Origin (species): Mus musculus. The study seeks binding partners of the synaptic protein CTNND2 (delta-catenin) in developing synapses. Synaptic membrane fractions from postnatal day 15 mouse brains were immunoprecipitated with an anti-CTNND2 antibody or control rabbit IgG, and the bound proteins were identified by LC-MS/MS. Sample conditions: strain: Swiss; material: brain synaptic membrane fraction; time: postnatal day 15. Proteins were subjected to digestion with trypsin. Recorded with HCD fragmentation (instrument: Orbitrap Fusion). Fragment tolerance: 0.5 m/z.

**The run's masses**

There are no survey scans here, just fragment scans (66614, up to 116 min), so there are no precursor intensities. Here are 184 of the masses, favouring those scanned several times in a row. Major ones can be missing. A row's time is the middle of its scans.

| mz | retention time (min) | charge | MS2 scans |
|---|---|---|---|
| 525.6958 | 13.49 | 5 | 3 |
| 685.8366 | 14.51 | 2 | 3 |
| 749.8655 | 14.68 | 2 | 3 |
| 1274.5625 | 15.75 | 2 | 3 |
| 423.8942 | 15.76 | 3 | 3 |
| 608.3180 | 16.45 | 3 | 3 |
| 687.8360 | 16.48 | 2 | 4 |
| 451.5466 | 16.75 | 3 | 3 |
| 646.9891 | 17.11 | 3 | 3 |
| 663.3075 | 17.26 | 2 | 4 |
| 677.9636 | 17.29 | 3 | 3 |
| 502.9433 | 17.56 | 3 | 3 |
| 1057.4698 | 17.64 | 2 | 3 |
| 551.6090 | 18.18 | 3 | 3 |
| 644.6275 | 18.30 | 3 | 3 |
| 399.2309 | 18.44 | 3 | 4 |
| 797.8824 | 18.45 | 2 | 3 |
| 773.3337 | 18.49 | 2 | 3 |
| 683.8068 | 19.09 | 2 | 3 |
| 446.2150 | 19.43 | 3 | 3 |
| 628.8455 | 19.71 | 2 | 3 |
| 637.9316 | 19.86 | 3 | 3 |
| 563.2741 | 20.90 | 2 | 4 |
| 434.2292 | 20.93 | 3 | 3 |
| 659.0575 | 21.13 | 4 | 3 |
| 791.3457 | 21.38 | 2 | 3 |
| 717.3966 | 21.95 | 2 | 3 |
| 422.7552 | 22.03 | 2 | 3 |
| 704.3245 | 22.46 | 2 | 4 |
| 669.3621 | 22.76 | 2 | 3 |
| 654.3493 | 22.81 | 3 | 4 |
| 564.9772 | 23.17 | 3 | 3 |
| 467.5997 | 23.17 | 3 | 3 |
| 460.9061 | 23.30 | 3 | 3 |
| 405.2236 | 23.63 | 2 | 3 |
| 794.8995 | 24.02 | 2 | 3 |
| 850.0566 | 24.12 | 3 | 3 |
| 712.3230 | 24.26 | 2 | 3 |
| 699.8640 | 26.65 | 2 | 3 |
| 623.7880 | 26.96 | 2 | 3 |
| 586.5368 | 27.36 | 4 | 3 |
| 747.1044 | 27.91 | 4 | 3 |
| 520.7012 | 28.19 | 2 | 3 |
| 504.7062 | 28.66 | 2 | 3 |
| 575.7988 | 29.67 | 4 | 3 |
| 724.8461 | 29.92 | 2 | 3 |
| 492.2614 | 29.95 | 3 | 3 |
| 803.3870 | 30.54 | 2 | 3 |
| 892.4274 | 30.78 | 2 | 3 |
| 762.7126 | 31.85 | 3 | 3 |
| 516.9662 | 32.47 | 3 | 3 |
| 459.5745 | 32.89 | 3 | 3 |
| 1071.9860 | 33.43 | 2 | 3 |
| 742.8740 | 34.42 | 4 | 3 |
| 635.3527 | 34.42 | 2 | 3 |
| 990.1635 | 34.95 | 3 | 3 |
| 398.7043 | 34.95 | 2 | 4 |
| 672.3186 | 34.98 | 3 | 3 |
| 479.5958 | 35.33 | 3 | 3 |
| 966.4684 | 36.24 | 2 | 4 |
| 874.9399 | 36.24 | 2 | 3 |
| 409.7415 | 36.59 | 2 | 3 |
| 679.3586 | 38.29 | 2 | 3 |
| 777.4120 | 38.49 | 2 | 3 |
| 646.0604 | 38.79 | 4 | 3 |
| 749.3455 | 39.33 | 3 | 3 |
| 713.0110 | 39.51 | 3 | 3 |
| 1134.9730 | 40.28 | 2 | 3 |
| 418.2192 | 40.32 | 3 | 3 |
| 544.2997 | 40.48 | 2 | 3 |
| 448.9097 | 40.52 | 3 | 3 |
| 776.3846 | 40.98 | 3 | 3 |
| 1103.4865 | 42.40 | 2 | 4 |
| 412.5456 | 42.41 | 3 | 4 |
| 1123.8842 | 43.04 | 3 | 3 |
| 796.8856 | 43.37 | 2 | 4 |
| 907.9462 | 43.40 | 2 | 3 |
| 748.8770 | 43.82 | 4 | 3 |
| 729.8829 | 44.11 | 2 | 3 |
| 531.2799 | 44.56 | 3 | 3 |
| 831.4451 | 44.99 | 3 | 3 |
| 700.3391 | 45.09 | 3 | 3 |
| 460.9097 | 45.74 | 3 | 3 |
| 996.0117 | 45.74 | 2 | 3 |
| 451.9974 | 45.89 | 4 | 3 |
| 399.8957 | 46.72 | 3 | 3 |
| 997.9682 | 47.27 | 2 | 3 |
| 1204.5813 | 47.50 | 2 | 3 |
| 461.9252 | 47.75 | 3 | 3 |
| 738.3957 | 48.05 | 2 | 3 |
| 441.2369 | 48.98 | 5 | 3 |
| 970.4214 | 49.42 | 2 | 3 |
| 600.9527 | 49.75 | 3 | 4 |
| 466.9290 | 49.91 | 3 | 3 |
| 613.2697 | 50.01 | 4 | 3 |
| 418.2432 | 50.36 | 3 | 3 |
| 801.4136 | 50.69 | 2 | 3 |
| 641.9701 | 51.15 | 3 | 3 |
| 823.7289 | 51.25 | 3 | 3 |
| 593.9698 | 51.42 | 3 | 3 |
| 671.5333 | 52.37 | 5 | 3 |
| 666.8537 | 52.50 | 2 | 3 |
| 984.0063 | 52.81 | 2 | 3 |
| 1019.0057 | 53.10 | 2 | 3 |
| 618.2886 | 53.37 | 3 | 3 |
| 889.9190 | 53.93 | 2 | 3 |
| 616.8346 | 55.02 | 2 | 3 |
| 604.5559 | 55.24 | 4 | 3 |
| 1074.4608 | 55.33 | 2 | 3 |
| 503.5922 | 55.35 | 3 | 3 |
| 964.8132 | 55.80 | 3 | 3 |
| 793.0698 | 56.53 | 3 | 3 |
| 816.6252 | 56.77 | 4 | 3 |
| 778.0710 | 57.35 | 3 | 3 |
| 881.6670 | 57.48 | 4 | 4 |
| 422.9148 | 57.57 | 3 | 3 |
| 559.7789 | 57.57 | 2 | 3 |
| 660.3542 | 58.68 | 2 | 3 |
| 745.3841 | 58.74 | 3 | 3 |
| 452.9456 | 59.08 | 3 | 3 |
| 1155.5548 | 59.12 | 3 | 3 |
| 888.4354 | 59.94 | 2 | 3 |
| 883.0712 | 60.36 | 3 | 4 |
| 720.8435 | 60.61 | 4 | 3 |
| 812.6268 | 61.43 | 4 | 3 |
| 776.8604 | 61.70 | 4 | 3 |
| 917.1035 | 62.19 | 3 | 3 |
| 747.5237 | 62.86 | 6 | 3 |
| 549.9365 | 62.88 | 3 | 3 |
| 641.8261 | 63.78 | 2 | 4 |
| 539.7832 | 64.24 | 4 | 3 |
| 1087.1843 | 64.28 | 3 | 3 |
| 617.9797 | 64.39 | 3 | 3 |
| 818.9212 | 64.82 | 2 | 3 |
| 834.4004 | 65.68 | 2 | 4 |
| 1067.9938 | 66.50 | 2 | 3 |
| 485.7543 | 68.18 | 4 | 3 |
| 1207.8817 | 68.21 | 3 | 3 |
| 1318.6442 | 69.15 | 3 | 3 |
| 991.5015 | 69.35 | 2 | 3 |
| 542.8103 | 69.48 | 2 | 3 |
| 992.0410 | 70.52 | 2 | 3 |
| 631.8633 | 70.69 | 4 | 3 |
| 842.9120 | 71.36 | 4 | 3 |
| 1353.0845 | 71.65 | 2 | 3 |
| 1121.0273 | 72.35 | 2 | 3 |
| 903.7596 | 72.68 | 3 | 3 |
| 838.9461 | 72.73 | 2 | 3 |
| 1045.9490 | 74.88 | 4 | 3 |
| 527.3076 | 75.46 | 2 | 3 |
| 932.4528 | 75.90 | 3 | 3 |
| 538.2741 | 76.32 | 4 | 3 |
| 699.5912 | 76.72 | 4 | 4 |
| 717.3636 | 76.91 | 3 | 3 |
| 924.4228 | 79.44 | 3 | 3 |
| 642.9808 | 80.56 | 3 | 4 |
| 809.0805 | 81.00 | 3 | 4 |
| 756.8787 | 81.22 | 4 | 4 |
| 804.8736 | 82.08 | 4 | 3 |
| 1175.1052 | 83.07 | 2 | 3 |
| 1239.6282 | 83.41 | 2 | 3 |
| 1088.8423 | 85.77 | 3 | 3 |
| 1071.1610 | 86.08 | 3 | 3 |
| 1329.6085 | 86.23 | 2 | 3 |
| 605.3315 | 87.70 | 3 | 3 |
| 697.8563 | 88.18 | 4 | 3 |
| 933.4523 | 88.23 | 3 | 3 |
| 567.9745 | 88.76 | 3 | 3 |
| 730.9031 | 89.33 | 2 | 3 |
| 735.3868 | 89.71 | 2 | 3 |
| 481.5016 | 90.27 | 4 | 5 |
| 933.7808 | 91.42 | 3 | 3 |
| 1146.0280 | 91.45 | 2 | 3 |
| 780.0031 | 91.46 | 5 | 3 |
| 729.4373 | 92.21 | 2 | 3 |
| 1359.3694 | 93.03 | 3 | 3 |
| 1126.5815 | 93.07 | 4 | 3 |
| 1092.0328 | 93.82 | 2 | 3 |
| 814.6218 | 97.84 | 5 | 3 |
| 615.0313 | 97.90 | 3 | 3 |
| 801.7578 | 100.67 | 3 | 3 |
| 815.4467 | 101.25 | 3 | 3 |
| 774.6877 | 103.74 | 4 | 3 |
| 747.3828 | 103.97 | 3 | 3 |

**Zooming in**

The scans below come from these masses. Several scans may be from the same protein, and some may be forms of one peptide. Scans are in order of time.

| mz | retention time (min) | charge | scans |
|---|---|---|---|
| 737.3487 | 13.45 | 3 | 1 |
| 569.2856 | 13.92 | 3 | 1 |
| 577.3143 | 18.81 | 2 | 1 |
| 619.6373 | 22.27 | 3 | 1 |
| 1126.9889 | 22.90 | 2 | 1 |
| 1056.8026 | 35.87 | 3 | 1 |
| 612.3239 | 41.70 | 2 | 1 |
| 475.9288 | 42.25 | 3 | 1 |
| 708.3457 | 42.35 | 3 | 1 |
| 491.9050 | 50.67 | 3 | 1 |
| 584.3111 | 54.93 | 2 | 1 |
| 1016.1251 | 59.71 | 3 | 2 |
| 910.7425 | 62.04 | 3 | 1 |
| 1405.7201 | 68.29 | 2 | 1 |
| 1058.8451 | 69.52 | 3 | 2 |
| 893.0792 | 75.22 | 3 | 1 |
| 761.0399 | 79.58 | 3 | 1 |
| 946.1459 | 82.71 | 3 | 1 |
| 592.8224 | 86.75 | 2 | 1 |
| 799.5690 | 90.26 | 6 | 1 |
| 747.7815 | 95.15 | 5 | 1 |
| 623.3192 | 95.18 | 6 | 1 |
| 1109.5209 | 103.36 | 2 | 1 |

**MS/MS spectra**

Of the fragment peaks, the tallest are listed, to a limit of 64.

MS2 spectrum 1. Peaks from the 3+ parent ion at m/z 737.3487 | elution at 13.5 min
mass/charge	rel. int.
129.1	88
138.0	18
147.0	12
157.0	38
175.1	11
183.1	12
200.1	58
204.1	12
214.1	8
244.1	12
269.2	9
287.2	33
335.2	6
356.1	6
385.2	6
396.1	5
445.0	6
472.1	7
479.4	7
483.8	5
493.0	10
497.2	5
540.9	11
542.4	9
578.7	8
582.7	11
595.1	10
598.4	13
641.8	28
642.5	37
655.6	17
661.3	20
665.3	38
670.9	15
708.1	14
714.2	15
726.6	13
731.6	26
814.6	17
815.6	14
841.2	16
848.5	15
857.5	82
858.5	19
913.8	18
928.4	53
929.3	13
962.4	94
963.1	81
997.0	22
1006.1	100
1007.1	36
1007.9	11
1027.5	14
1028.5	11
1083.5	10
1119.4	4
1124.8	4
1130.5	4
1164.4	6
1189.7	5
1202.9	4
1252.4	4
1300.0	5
Peak annotations: 147.0 = y1, 335.2 = y3, 841.2 = y9, 928.4 = y10, 1027.5 = y11, 1164.4 = y12, 582.7 = y12++, 857.5 = y19++, 913.8 = y20++, 962.4 = y21++, 1006.1 = y22++, 200.1 = b2, 287.2 = b3, 497.2 = b5, 641.8 = b14++, 714.2 = b16++, 129.1 = y1-H2O, 848.5 = y19-H2O++, 997.0 = y22-H2O++, 183.1 = b2-NH3, 269.2 = b3-H2O, 479.4 = b5-H2O, 665.3 = y7-H2O or y22-H2O+++, 731.6 = precursor-H2O+++, 929.3 = y10 iso1, 1028.5 = y11 iso1
Candidate: AKSPISSGSSGSHVSGTSSSSGMK
Reliability: firm

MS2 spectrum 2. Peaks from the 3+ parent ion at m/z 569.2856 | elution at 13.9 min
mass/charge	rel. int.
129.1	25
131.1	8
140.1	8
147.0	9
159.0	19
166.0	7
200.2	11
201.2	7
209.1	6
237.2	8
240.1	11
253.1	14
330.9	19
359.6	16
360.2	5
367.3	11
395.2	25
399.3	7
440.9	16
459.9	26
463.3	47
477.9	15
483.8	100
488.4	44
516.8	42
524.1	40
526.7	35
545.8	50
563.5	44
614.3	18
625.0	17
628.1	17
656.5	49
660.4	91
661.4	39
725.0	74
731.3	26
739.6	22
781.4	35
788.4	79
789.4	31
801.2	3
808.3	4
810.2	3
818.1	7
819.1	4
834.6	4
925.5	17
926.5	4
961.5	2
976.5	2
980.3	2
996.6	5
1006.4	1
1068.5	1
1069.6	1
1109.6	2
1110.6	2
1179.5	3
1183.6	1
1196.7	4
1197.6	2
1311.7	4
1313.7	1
Peak annotations: 147.0 = y1, 660.4 = y5, 330.9 = y5++, 731.3 = y6, 788.4 = y7, 925.5 = y8, 463.3 = y8++, 996.6 = y9, 1109.6 = y10, 1196.7 = y11, 1311.7 = y12, 656.5 = y12++, 725.0 = y13++, 483.8 = y13+++, 516.8 = y14+++, 818.1 = y15++, 545.8 = y15+++, 159.0 = b2, 395.2 = b4, 781.4 = b8, 459.9 = b9++, 488.4 = b10++, 524.1 = b11++, 129.1 = y1-H2O, 240.1 = b3-H2O, 131.1 = a2, 367.3 = a4, 477.9 = b14+++ or y13-H2O+++, 661.4 = y5 iso1, 789.4 = y7 iso1, 926.5 = y8 iso1, 1197.6 = y11 iso1
Candidate: ASVHDSLAHGAPMREK
Reliability: firm

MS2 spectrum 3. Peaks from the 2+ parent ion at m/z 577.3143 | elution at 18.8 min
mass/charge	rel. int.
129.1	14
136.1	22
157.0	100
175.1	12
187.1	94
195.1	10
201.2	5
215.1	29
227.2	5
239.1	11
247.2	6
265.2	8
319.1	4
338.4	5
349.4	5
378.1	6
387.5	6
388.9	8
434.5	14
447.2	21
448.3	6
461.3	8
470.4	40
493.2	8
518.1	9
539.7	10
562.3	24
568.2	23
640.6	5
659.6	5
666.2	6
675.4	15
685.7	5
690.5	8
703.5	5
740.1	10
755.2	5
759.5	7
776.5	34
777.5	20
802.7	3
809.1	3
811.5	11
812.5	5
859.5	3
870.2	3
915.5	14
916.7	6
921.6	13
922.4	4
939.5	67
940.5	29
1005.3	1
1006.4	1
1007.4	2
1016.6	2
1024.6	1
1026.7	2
Peak annotations: 447.2 = y4, 562.3 = y5, 675.4 = y6, 338.4 = y6++, 776.5 = y7, 388.9 = y7++, 939.5 = y8, 470.4 = y8++, 215.1 = b2, 378.1 = b3, 129.1 = y1-H2O, 759.5 = y7-NH3, 921.6 = y8-H2O, 187.1 = a2, 568.2 = precursor-H2O++, 136.1 = Imm-Y, 448.3 = y4 iso1, 777.5 = y7 iso1, 940.5 = y8 iso1
Candidate: TIYTIDGSRK
Reliability: firm

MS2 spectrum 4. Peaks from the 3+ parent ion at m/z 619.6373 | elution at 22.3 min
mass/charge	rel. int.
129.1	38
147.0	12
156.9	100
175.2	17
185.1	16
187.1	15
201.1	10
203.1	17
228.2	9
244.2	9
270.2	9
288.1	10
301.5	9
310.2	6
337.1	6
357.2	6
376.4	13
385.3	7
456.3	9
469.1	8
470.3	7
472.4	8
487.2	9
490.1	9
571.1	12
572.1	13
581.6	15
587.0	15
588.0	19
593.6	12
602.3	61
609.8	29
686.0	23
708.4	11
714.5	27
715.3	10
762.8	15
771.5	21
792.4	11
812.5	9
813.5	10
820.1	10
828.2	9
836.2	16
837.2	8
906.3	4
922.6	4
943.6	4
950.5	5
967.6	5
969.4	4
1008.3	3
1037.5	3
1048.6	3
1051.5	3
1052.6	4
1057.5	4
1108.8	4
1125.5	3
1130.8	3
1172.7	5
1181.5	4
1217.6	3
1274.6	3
Peak annotations: 147.0 = y1, 376.4 = y3, 602.3 = y5, 943.6 = y8, 472.4 = y8++, 1057.5 = y9, 1172.7 = y10, 587.0 = y10++, 686.0 = y12++, 714.5 = y13++, 771.5 = y14++, 828.2 = y15++, 203.1 = b2, 487.2 = b5, 572.1 = b11++, 129.1 = y1-H2O, 812.5 = y7-NH3, 185.1 = b2-H2O, 469.1 = b5-H2O, 175.2 = a2, 288.1 = a3
Candidate: SDLNGPTDNNNIPETKK
Reliability: firm

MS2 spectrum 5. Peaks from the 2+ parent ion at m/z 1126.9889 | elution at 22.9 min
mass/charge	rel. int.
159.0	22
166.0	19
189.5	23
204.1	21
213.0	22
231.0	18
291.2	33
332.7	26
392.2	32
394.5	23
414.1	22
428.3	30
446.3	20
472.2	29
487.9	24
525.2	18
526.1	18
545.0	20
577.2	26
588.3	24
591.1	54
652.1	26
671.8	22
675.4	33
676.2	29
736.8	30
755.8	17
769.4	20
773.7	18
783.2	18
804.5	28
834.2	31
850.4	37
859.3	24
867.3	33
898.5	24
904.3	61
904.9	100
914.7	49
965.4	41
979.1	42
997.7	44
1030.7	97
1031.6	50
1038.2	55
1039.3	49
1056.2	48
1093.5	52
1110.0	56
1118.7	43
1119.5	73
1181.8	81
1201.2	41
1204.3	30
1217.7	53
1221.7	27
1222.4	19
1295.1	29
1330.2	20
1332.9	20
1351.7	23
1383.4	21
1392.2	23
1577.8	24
Peak annotations: 204.1 = y2, 291.2 = y3, 965.4 = y10, 1093.5 = y12, 1221.7 = y13, 904.3 = y19++, 231.0 = b2, 446.3 = b4, 804.5 = b8, 1217.7 = b12, 1577.8 = b16, 213.0 = b2-H2O, 428.3 = b4-H2O, 525.2 = b5-H2O
Candidate: ETSQPSSSVEQGASSDDNGVSGK
Reliability: firm

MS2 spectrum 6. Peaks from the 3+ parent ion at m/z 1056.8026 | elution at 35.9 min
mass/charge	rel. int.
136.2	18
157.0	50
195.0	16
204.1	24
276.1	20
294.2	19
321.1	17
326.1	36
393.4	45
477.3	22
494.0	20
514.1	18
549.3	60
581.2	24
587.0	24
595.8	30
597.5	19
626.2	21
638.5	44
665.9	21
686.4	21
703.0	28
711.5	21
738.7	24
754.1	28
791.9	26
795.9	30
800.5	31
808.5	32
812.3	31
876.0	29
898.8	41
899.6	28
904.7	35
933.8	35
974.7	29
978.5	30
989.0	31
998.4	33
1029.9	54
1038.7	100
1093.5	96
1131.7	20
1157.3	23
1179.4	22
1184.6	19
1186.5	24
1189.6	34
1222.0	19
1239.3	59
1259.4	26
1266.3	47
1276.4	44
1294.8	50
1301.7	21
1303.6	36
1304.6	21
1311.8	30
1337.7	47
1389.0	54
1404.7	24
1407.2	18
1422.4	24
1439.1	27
Peak annotations: 321.1 = y3, 549.3 = y5, 686.4 = y6, 800.5 = y7, 1189.6 = y11, 1276.4 = y12, 1404.7 = y14, 703.0 = y14++, 876.0 = y17++, 933.8 = y18++, 1038.7 = y20++, 812.3 = y24+++, 1266.3 = y25++, 1294.8 = y26++, 1389.0 = y28++, 195.0 = b2, 294.2 = b3, 393.4 = b4, 581.2 = b6, 978.5 = b11, 1093.5 = b12, 1303.6 = b14, 1259.4 = y12-NH3, 276.1 = b3-H2O, 477.3 = b5-NH3, 808.5 = b17-H2O++, 1301.7 = b27-H2O++, 1304.6 = b14 iso1
Candidate: HGVVTSGPGGEDPIDSQMGASTNSSNHPMSSK
Reliability: firm

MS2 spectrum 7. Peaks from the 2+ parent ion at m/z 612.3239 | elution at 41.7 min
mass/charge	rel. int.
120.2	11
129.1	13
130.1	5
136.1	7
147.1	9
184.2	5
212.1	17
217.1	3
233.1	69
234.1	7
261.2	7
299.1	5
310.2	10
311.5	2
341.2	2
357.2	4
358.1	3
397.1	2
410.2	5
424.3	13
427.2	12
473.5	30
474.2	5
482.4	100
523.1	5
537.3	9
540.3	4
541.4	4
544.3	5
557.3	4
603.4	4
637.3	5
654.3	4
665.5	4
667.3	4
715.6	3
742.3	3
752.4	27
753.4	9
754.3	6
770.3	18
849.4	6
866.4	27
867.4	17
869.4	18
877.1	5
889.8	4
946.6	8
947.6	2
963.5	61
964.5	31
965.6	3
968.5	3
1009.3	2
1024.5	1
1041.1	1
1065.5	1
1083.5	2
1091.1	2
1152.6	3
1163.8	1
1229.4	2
Peak annotations: 147.1 = y1, 310.2 = y2, 424.3 = y3, 537.3 = y4, 665.5 = y5, 752.4 = y6, 866.4 = y7, 963.5 = y8, 482.4 = y8++, 261.2 = b2, 129.1 = y1-H2O, 849.4 = y7-NH3, 946.6 = y8-NH3, 473.5 = y8-H2O++, 341.2 = b3-NH3, 233.1 = a2, 603.4 = precursor-H2O++, 136.1 = Imm-Y, 753.4 = y6 iso1, 867.4 = y7 iso1, 947.6 = y8-NH3 iso1, 964.5 = y8 iso1
Candidate: FLPNSQLNYK
Reliability: firm

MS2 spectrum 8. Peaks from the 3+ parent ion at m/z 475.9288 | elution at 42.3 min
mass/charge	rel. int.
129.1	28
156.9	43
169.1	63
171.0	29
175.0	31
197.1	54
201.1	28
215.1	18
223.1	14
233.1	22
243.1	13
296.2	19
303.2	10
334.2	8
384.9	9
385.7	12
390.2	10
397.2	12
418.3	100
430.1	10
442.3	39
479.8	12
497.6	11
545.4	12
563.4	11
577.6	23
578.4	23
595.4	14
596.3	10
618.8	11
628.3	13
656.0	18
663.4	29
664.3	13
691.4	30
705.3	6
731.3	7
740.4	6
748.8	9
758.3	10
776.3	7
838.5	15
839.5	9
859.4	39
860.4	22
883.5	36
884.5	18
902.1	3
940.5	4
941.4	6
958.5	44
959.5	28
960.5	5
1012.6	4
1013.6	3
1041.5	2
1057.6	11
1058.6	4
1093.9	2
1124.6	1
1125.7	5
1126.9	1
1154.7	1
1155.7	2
Peak annotations: 303.2 = y2, 595.4 = y4, 758.3 = y5, 859.4 = y6, 430.1 = y6++, 958.5 = y7, 479.8 = y7++, 1057.6 = y8, 1154.7 = y9, 577.6 = y9++, 385.7 = y9+++, 497.6 = b9++, 129.1 = y1-H2O, 740.4 = y5-H2O, 940.5 = y7-H2O, 941.4 = y7-NH3, 860.4 = y6 iso1, 959.5 = y7 iso1, 1058.6 = y8 iso1
Candidate: ASIPVVTYYERK
Reliability: good

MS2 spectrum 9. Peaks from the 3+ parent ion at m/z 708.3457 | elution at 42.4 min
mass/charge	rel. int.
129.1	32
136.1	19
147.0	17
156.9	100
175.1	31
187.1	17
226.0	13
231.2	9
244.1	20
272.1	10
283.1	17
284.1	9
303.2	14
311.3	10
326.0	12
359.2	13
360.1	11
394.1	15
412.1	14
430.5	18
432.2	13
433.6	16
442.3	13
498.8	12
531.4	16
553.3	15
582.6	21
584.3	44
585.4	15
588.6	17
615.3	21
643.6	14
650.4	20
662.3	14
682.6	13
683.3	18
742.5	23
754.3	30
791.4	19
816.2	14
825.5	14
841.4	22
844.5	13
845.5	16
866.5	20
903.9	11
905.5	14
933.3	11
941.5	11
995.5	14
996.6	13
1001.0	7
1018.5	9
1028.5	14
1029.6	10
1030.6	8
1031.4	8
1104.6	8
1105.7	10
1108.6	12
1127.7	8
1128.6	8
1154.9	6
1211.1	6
Peak annotations: 175.1 = y1, 303.2 = y2, 432.2 = y3, 662.3 = y5, 866.5 = y7, 995.5 = y8, 244.1 = b2, 683.3 = b6, 1028.5 = b9, 156.9 = y1-H2O, 226.0 = b2-H2O, 442.3 = b4 or y11+++, 1029.6 = b9 iso1
Candidate: KDVVIQDDDVECTMVEKR with an M+1 precursor
Reliability: firm

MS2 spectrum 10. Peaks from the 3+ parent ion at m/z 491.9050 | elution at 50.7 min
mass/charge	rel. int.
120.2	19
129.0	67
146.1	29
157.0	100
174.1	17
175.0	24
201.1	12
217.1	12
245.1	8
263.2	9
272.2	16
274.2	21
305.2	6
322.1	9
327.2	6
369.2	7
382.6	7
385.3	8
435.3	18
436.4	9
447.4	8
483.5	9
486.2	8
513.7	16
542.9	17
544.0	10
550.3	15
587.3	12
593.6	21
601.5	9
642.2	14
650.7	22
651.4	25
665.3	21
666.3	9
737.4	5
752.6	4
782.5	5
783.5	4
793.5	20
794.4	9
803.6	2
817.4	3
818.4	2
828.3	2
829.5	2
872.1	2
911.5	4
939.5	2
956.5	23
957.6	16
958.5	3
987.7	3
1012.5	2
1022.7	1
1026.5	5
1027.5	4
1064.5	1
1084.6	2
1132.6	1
Peak annotations: 175.0 = y1, 322.1 = y2, 435.3 = y3, 550.3 = y4, 665.3 = y5, 793.5 = y6, 956.5 = y7, 1084.6 = y8, 542.9 = y8++, 593.6 = y9++, 174.1 = b1, 305.2 = y2-NH3, 939.5 = y7-NH3, 146.1 = a1, 650.7 = b10++ or y10++, 486.2 = precursor-H2O+++, 120.2 = Imm-F, 666.3 = y5 iso1, 794.4 = y6 iso1, 957.6 = y7 iso1
Candidate: [Acetyl]-MDTKYKDDLFR
Reliability: firm

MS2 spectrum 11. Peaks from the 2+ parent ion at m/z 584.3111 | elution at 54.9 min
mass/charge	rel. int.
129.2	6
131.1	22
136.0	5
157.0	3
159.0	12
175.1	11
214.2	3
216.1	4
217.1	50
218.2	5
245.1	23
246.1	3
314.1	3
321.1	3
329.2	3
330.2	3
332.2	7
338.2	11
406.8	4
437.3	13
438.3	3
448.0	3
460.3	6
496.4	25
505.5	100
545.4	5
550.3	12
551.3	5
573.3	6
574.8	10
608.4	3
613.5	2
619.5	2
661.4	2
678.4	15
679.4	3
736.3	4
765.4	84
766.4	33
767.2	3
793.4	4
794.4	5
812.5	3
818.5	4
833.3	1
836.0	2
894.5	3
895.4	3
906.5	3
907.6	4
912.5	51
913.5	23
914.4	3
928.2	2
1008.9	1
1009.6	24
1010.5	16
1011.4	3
Peak annotations: 175.1 = y1, 338.2 = y2, 437.3 = y3, 550.3 = y4, 678.4 = y5, 765.4 = y6, 912.5 = y7, 1009.6 = y8, 505.5 = y8++, 159.0 = b2, 157.0 = y1-H2O, 321.1 = y2-NH3, 661.4 = y5-NH3, 894.5 = y7-H2O, 496.4 = y8-H2O++, 812.5 = b8-H2O, 131.1 = a2, 136.0 = Imm-Y, 438.3 = y3 iso1, 551.3 = y4 iso1, 679.4 = y5 iso1, 766.4 = y6 iso1, 913.5 = y7 iso1, 1010.5 = y8 iso1
Candidate: SAPFSQLVYR
Reliability: firm

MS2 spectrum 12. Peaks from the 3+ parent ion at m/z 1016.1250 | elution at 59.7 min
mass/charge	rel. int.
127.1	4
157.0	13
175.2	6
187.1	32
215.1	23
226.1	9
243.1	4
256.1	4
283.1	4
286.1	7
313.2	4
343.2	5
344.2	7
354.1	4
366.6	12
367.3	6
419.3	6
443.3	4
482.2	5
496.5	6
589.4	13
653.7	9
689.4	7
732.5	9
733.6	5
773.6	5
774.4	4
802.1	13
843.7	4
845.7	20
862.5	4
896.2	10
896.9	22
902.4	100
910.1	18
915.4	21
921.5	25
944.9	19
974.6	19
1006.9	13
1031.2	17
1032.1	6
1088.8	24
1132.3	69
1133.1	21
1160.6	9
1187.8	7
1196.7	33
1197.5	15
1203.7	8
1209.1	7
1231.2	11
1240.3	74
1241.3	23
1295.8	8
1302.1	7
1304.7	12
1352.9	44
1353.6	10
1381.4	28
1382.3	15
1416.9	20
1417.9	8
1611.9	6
Peak annotations: 175.2 = y1, 732.5 = y7, 366.6 = y7++, 496.5 = y10++, 589.4 = y11++, 653.7 = y12++, 689.4 = y13++, 773.6 = y15++, 802.1 = y16++, 845.7 = y17++, 910.1 = y18++, 1031.2 = y20++, 1088.8 = y21++, 1132.3 = y22++, 1196.7 = y23++, 1240.3 = y24++, 1352.9 = y26++, 902.4 = y26+++, 1381.4 = y27++, 921.5 = y27+++, 1416.9 = y28++, 944.9 = y28+++, 215.1 = b2, 286.1 = b3, 343.2 = b4, 1302.1 = b27++, 313.2 = y2-H2O, 1160.6 = y11-NH3, 1231.2 = y24-H2O++, 187.1 = a2, 974.6 = y19++ or y10-NH3, 733.6 = y7 iso1
Candidate: DVAGPQSESDLEESGPAAEWSGDGSGSLRR
Reliability: firm

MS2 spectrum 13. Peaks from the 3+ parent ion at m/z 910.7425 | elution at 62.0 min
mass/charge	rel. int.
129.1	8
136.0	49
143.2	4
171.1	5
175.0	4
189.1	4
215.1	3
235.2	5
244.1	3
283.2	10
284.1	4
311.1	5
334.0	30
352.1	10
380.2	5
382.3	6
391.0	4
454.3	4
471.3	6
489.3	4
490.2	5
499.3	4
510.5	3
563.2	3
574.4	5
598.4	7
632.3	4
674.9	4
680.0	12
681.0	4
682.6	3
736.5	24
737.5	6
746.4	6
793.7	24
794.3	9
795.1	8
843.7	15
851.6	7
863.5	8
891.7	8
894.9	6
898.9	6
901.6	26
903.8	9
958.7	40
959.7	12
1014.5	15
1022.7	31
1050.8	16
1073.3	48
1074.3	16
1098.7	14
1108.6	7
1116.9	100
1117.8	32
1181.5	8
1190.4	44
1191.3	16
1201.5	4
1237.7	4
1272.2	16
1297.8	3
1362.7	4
Peak annotations: 175.0 = y1, 382.3 = y6++, 490.2 = y8++, 598.4 = y10++, 680.0 = y11++, 736.5 = y12++, 794.3 = y13++, 843.7 = y14++, 958.7 = y16++, 1022.7 = y17++, 1073.3 = y18++, 1116.9 = y19++, 1190.4 = y20++, 189.1 = b2, 352.1 = b3, 499.3 = b4, 746.4 = y6-NH3, 171.1 = b2-H2O, 471.3 = a4, 334.0 = y5++ or b3-H2O, 136.0 = Imm-Y
Candidate: STYFSTQDDVDLYTDSEPRATYR
Reliability: firm

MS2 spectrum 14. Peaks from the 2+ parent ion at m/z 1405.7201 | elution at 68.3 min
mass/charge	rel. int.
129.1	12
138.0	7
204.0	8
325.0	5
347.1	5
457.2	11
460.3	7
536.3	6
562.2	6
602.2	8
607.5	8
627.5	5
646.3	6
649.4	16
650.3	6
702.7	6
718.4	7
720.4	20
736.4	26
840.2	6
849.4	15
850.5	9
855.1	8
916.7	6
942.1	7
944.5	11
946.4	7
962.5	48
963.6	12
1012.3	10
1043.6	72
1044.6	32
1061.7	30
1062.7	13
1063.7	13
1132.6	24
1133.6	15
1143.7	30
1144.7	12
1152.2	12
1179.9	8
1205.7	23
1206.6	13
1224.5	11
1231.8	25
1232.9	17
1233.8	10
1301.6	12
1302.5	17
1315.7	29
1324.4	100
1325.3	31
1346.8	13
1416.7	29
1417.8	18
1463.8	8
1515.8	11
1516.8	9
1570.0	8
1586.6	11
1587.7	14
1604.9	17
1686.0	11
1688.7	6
Peak annotations: none
Candidate: no peptide assigned

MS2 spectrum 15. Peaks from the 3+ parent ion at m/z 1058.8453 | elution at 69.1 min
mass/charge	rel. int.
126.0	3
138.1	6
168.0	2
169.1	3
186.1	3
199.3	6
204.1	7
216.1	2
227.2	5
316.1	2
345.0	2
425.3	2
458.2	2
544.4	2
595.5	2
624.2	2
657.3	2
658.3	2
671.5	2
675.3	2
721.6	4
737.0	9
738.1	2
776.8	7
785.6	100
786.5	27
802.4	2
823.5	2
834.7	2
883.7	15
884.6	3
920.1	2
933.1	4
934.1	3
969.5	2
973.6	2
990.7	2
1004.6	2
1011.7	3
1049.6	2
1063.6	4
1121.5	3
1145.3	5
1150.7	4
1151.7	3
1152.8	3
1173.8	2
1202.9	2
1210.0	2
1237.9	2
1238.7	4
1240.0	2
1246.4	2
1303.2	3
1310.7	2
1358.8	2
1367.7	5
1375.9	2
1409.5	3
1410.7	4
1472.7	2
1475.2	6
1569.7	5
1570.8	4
Peak annotations: 138.1 = y2++, 973.6 = y8, 737.0 = y13++, 1569.7 = y14, 785.6 = y14++, 883.7 = y16++, 933.1 = y17++, 1063.6 = y19++, 1145.3 = y20++, 227.2 = b2, 1049.6 = b9, 1310.7 = b11, 1409.5 = b12, 199.3 = a2, 1570.8 = y14 iso1
Candidate: LLSQEEGEYFNVPVPPEGSEGNEELRQK
Reliability: firm

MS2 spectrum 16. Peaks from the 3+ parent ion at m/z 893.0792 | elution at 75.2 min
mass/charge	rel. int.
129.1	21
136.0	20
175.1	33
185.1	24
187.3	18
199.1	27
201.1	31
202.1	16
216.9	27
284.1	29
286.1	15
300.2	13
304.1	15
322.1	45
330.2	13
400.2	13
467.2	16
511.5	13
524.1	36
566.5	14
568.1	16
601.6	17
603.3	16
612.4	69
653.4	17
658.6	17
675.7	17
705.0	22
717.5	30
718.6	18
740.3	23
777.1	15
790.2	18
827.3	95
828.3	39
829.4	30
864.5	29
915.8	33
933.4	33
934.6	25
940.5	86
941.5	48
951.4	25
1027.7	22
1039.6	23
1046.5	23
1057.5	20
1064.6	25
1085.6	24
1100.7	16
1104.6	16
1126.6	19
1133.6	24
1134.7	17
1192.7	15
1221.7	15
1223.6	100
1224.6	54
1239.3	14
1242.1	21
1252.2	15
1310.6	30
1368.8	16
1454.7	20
Peak annotations: 175.1 = y1, 322.1 = y2, 524.1 = y4, 653.4 = y5, 740.3 = y6, 827.3 = y7, 940.5 = y8, 1039.6 = y9, 1126.6 = y10, 1223.6 = y11, 612.4 = y11++, 1310.6 = y12, 717.5 = b6, 864.5 = b7, 951.4 = b8, 1064.6 = b9, 1454.7 = b13, 1252.2 = b23++, 304.1 = y2-H2O, 933.4 = b8-H2O, 1046.5 = b9-H2O, 1133.6 = b10-H2O, 136.0 = Imm-Y, 718.6 = b6 iso1, 828.3 = y7 iso1, 934.6 = b8-H2O iso1, 941.5 = y8 iso1, 1134.7 = b10-H2O iso1, 1224.6 = y11 iso1
Candidate: TYHSDIFSISSESPSVISSESDFR
Reliability: firm

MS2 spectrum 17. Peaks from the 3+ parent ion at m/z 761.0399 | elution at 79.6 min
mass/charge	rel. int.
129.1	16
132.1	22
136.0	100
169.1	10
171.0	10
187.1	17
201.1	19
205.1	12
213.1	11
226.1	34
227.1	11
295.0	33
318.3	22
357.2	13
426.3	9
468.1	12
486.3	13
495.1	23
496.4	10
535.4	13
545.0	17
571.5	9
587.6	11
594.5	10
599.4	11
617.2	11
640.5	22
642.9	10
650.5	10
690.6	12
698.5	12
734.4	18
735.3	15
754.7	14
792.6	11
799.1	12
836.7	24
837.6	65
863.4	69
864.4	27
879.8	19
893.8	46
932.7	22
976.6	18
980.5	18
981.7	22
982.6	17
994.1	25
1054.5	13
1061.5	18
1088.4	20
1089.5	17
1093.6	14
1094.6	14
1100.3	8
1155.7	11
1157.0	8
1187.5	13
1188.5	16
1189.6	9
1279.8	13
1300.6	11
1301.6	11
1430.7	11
Peak annotations: 132.1 = y1, 295.0 = y2, 495.1 = y4, 426.3 = y7++, 980.5 = y8, 1093.6 = y9, 734.4 = b6, 863.4 = b7, 1088.4 = b9, 545.0 = b9++, 1187.5 = b10, 594.5 = b10++, 1300.6 = b11, 836.7 = b14++, 893.8 = b15++, 129.1 = a1, 754.7 = precursor-H2O+++, 136.0 = Imm-Y, 864.4 = b7 iso1, 1089.5 = b9 iso1, 1301.6 = b11 iso1
Candidate: RYGPMEEPQVIEKDLPCYL with an M+1 precursor
Reliability: firm

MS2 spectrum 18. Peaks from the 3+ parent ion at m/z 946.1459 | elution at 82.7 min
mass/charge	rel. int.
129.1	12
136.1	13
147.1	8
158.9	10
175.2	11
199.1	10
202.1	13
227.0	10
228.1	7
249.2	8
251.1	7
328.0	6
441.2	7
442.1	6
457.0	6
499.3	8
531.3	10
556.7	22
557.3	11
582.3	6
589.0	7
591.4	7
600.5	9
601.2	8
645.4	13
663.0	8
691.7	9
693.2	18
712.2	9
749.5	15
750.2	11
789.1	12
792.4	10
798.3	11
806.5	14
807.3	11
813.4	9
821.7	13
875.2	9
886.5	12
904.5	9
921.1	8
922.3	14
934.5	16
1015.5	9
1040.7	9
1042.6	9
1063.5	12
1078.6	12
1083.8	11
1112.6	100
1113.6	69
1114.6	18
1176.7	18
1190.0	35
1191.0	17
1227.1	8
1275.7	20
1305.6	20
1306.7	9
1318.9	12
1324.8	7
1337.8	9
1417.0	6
Peak annotations: 175.2 = y1, 531.3 = y5, 645.4 = y6, 886.5 = y8, 1015.5 = y9, 1112.6 = y10, 1190.0 = y21++, 202.1 = b2, 693.2 = b13++, 806.5 = b15++, 1078.6 = y19-H2O++, 328.0 = b4-H2O, 441.2 = b5-H2O, 499.3 = b6-NH3, 750.2 = b14++ or b8, 1113.6 = y10 iso1
Candidate: NSSGLGFSFSREDNLIPEQINGSIVR
Reliability: firm

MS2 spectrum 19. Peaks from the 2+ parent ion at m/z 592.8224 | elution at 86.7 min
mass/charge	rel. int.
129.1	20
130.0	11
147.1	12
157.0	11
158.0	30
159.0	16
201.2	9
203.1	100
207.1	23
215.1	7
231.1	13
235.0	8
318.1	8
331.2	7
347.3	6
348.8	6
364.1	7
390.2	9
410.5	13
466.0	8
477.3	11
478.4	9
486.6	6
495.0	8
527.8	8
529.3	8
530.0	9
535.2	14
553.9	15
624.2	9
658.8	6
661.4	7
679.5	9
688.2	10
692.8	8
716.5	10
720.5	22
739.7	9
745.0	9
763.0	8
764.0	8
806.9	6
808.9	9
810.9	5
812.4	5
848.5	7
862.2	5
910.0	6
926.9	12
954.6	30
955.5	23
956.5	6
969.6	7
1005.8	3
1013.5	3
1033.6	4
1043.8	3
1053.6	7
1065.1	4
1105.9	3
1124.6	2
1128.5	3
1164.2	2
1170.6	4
Peak annotations: 147.1 = y1, 331.2 = y3, 720.5 = y6, 954.6 = y8, 1053.6 = y9, 231.1 = b2, 318.1 = b3, 129.1 = y1-H2O, 201.2 = y2-NH3, 203.1 = a2, 955.5 = y8 iso1
Candidate: MVSFELFLAK
Reliability: firm

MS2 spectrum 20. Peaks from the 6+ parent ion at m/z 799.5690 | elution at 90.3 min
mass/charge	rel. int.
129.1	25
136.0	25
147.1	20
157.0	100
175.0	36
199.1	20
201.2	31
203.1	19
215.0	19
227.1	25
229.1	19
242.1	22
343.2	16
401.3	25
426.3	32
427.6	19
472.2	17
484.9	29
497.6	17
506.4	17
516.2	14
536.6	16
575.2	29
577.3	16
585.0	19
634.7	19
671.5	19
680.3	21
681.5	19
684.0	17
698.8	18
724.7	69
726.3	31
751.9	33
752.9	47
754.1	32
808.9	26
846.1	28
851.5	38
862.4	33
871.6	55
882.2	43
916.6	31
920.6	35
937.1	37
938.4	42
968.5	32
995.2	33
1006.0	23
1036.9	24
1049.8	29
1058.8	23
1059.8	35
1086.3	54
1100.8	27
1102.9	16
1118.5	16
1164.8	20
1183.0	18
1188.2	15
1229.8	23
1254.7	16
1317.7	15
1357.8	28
Peak annotations: 147.1 = y1, 851.5 = y7, 426.3 = y7++, 671.5 = y11++, 752.9 = y12++, 882.2 = y14++, 938.4 = y15++, 995.2 = y16++, 1059.8 = y17++, 401.3 = b6++, 506.4 = b8++, 575.2 = b9++, 920.6 = b15++, 1086.3 = b18++, 227.1 = y2-NH3, 129.1 = a1 or y1-H2O, 136.0 = Imm-Y
Candidate: RYDRLPPIHQFSIESDTDLSETAELIEEYEVFDPTRPRPK with an M+3 precursor
Reliability: good

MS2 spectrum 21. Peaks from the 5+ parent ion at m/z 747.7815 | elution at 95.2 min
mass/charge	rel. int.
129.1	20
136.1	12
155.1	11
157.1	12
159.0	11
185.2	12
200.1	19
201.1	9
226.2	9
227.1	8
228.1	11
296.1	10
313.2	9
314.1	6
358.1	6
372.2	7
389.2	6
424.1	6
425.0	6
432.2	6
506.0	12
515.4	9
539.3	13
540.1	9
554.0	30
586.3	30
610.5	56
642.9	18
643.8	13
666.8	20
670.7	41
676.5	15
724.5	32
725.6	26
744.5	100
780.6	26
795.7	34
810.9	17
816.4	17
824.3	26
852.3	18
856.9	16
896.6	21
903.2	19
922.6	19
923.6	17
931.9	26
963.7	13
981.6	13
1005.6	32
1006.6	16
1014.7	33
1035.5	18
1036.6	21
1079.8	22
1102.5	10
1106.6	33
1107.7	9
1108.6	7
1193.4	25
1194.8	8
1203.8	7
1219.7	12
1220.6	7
Peak annotations: 389.2 = y3, 922.6 = y7, 1035.5 = y8, 1106.6 = y9, 554.0 = y9++, 1219.7 = y10, 610.5 = y10++, 780.6 = y13++, 896.6 = y15++, 981.6 = y17++, 200.1 = b2, 313.2 = b3, 129.1 = y1-H2O, 372.2 = y3-NH3, 296.1 = b3-NH3, 424.1 = b4-H2O, 539.3 = b5-H2O, 744.5 = precursor-H2O^5, 136.1 = Imm-Y, 1107.7 = y9 iso1, 1220.6 = y10 iso1
Candidate: QALEDLEKTSGHDHPDVATMLNILALVYRDQNK
Reliability: good

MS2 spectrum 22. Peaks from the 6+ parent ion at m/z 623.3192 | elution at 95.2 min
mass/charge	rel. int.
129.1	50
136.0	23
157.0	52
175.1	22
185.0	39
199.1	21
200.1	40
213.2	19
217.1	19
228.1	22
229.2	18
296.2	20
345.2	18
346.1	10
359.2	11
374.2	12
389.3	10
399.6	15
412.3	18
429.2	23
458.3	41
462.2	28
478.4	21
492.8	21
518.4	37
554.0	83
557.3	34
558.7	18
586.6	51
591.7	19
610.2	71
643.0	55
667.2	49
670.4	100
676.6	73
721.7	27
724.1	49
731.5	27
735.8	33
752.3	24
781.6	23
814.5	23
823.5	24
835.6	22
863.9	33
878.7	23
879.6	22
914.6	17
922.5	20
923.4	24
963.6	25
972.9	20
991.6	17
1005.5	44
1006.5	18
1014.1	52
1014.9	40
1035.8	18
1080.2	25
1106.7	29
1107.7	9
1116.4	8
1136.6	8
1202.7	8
The same neutral mass as scan 21, in a different charge state and at about the same time. Shared peaks include that scan's b2, y3, y7, y8, y9 and y9++.
Peak annotations: 389.3 = y3, 823.5 = y6, 412.3 = y6++, 922.5 = y7, 1035.8 = y8, 518.4 = y8++, 1106.7 = y9, 554.0 = y9++, 667.2 = y11++, 724.1 = y12++, 200.1 = b2, 557.3 = b5, 670.4 = b6, 558.7 = b10++, 1116.4 = b30+++, 129.1 = y1-H2O, 296.2 = b3-NH3, 878.7 = b16-H2O++, 963.6 = b18-H2O++, 1014.1 = b19-H2O++, 781.6 = b14++ or b7-H2O, 972.9 = b18++ or y17-H2O++, 136.0 = Imm-Y, 1107.7 = y9 iso1
Candidate: QALEDLEKTSGHDHPDVATMLNILALVYRDQNK
Reliability: firm

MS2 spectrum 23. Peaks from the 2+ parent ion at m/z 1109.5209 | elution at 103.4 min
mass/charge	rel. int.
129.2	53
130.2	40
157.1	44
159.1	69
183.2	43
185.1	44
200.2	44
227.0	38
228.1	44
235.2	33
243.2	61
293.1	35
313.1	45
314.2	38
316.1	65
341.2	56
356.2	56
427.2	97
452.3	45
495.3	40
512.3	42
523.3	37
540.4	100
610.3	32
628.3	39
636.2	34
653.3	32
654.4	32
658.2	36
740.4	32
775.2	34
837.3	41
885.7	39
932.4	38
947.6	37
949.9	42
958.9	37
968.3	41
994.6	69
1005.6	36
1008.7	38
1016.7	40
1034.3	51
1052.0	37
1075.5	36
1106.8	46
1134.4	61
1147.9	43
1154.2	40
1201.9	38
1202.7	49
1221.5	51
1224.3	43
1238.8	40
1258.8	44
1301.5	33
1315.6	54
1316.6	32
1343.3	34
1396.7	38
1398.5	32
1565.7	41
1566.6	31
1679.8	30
Peak annotations: 1315.6 = y10, 658.2 = y10++, 1565.7 = y12, 185.1 = b2, 313.1 = b3, 427.2 = b4, 540.4 = b5, 653.3 = b6, 740.4 = b7, 523.3 = b5-NH3, 157.1 = a2, 159.1 = Imm-W, 1316.6 = y10 iso1, 1566.6 = y12 iso1
Candidate: LAQNILSYLDMKSDEWEY
Reliability: good

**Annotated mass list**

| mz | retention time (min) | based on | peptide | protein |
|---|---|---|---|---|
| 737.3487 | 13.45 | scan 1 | AKSPISSGSSGSHVSGTSSSSGMK | Med1 |
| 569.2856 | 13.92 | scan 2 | ASVHDSLAHGAPMREK | Spata2 |
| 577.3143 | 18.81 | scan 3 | TIYTIDGSRK | Dclk2 |
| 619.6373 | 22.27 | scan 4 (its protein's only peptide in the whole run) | SDLNGPTDNNNIPETKK | Apba2 (rests on one peptide) |
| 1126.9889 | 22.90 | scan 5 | ETSQPSSSVEQGASSDDNGVSGK | Ptpn13 |
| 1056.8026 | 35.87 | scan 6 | HGVVTSGPGGEDPIDSQMGASTNSSNHPMSSK | Med1 |
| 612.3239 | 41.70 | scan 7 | FLPNSQLNYK | Spata2 |
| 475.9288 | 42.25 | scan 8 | ASIPVVTYYERK | Ak5 |
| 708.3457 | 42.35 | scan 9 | KDVVIQDDDVECTMVEKR with an M+1 precursor | Prkcb (or a close relative) |
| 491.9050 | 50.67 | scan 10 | [Acetyl]-MDTKYKDDLFR | Spata2 |
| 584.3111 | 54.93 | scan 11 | SAPFSQLVYR | Spata2 |
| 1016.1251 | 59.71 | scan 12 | DVAGPQSESDLEESGPAAEWSGDGSGSLRR | Klc2 |
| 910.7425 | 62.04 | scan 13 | STYFSTQDDVDLYTDSEPRATYR | Spata2 |
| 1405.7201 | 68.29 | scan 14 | unlabelled | - |
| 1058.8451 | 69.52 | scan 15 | LLSQEEGEYFNVPVPPEGSEGNEELRQK | Prkcb |
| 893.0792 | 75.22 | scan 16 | TYHSDIFSISSESPSVISSESDFR | Ptpn13 |
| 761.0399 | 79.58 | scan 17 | RYGPMEEPQVIEKDLPCYL with an M+1 precursor | Gpx4 |
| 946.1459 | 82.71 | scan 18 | NSSGLGFSFSREDNLIPEQINGSIVR | Ptpn13 |
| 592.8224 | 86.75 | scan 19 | MVSFELFLAK | Spata2 |
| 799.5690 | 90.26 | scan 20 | RYDRLPPIHQFSIESDTDLSETAELIEEYEVFDPTRPRPK with an M+3 precursor | Ak5 |
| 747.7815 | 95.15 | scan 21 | QALEDLEKTSGHDHPDVATMLNILALVYRDQNK | Klc2 (or a close relative) |
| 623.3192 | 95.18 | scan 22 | QALEDLEKTSGHDHPDVATMLNILALVYRDQNK | Klc2 (or a close relative) |
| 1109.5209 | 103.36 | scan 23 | LAQNILSYLDMKSDEWEY | Bag5 |

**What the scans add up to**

- Scans 1 and 6: 2 peptides of Mediator of RNA polymerase II transcription subunit 1 (Med1, Q925J9). These scans cover residues 1223-1246 and 1314-1345 of its 1575 residues.
- Scans 2, 7, 10, 11, 13 and 19: 6 peptides of Spermatogenesis-associated protein 2 (Spata2, Q8K004). These scans cover residues 1-11, 155-164, 320-342, 411-426 and 496-515 of its 515 residues.
- Scans 5, 16 and 18: 3 peptides of Tyrosine-protein phosphatase non-receptor type 13 (Ptpn13, Q64512). These scans cover residues 401-424, 1497-1522 and 1607-1629 of its 2453 residues.
- Scans 8 and 20: 2 peptides of Adenylate kinase isoenzyme 5 (Ak5, Q920P5). These scans cover residues 94-133 and 524-535 of its 562 residues.
- Scans 9 and 15: 2 peptides of Protein kinase C beta type (Prkcb, P68404). These scans cover residues 277-304 and 375-392 of its 671 residues. 1 of the peptides could also come from a close relative.
- Scans 12, 21 and 22: 2 peptides of Kinesin light chain 2 (Klc2, O88448). These scans cover residues 222-254 and 507-536 of its 599 residues. 1 of the peptides could also come from a close relative.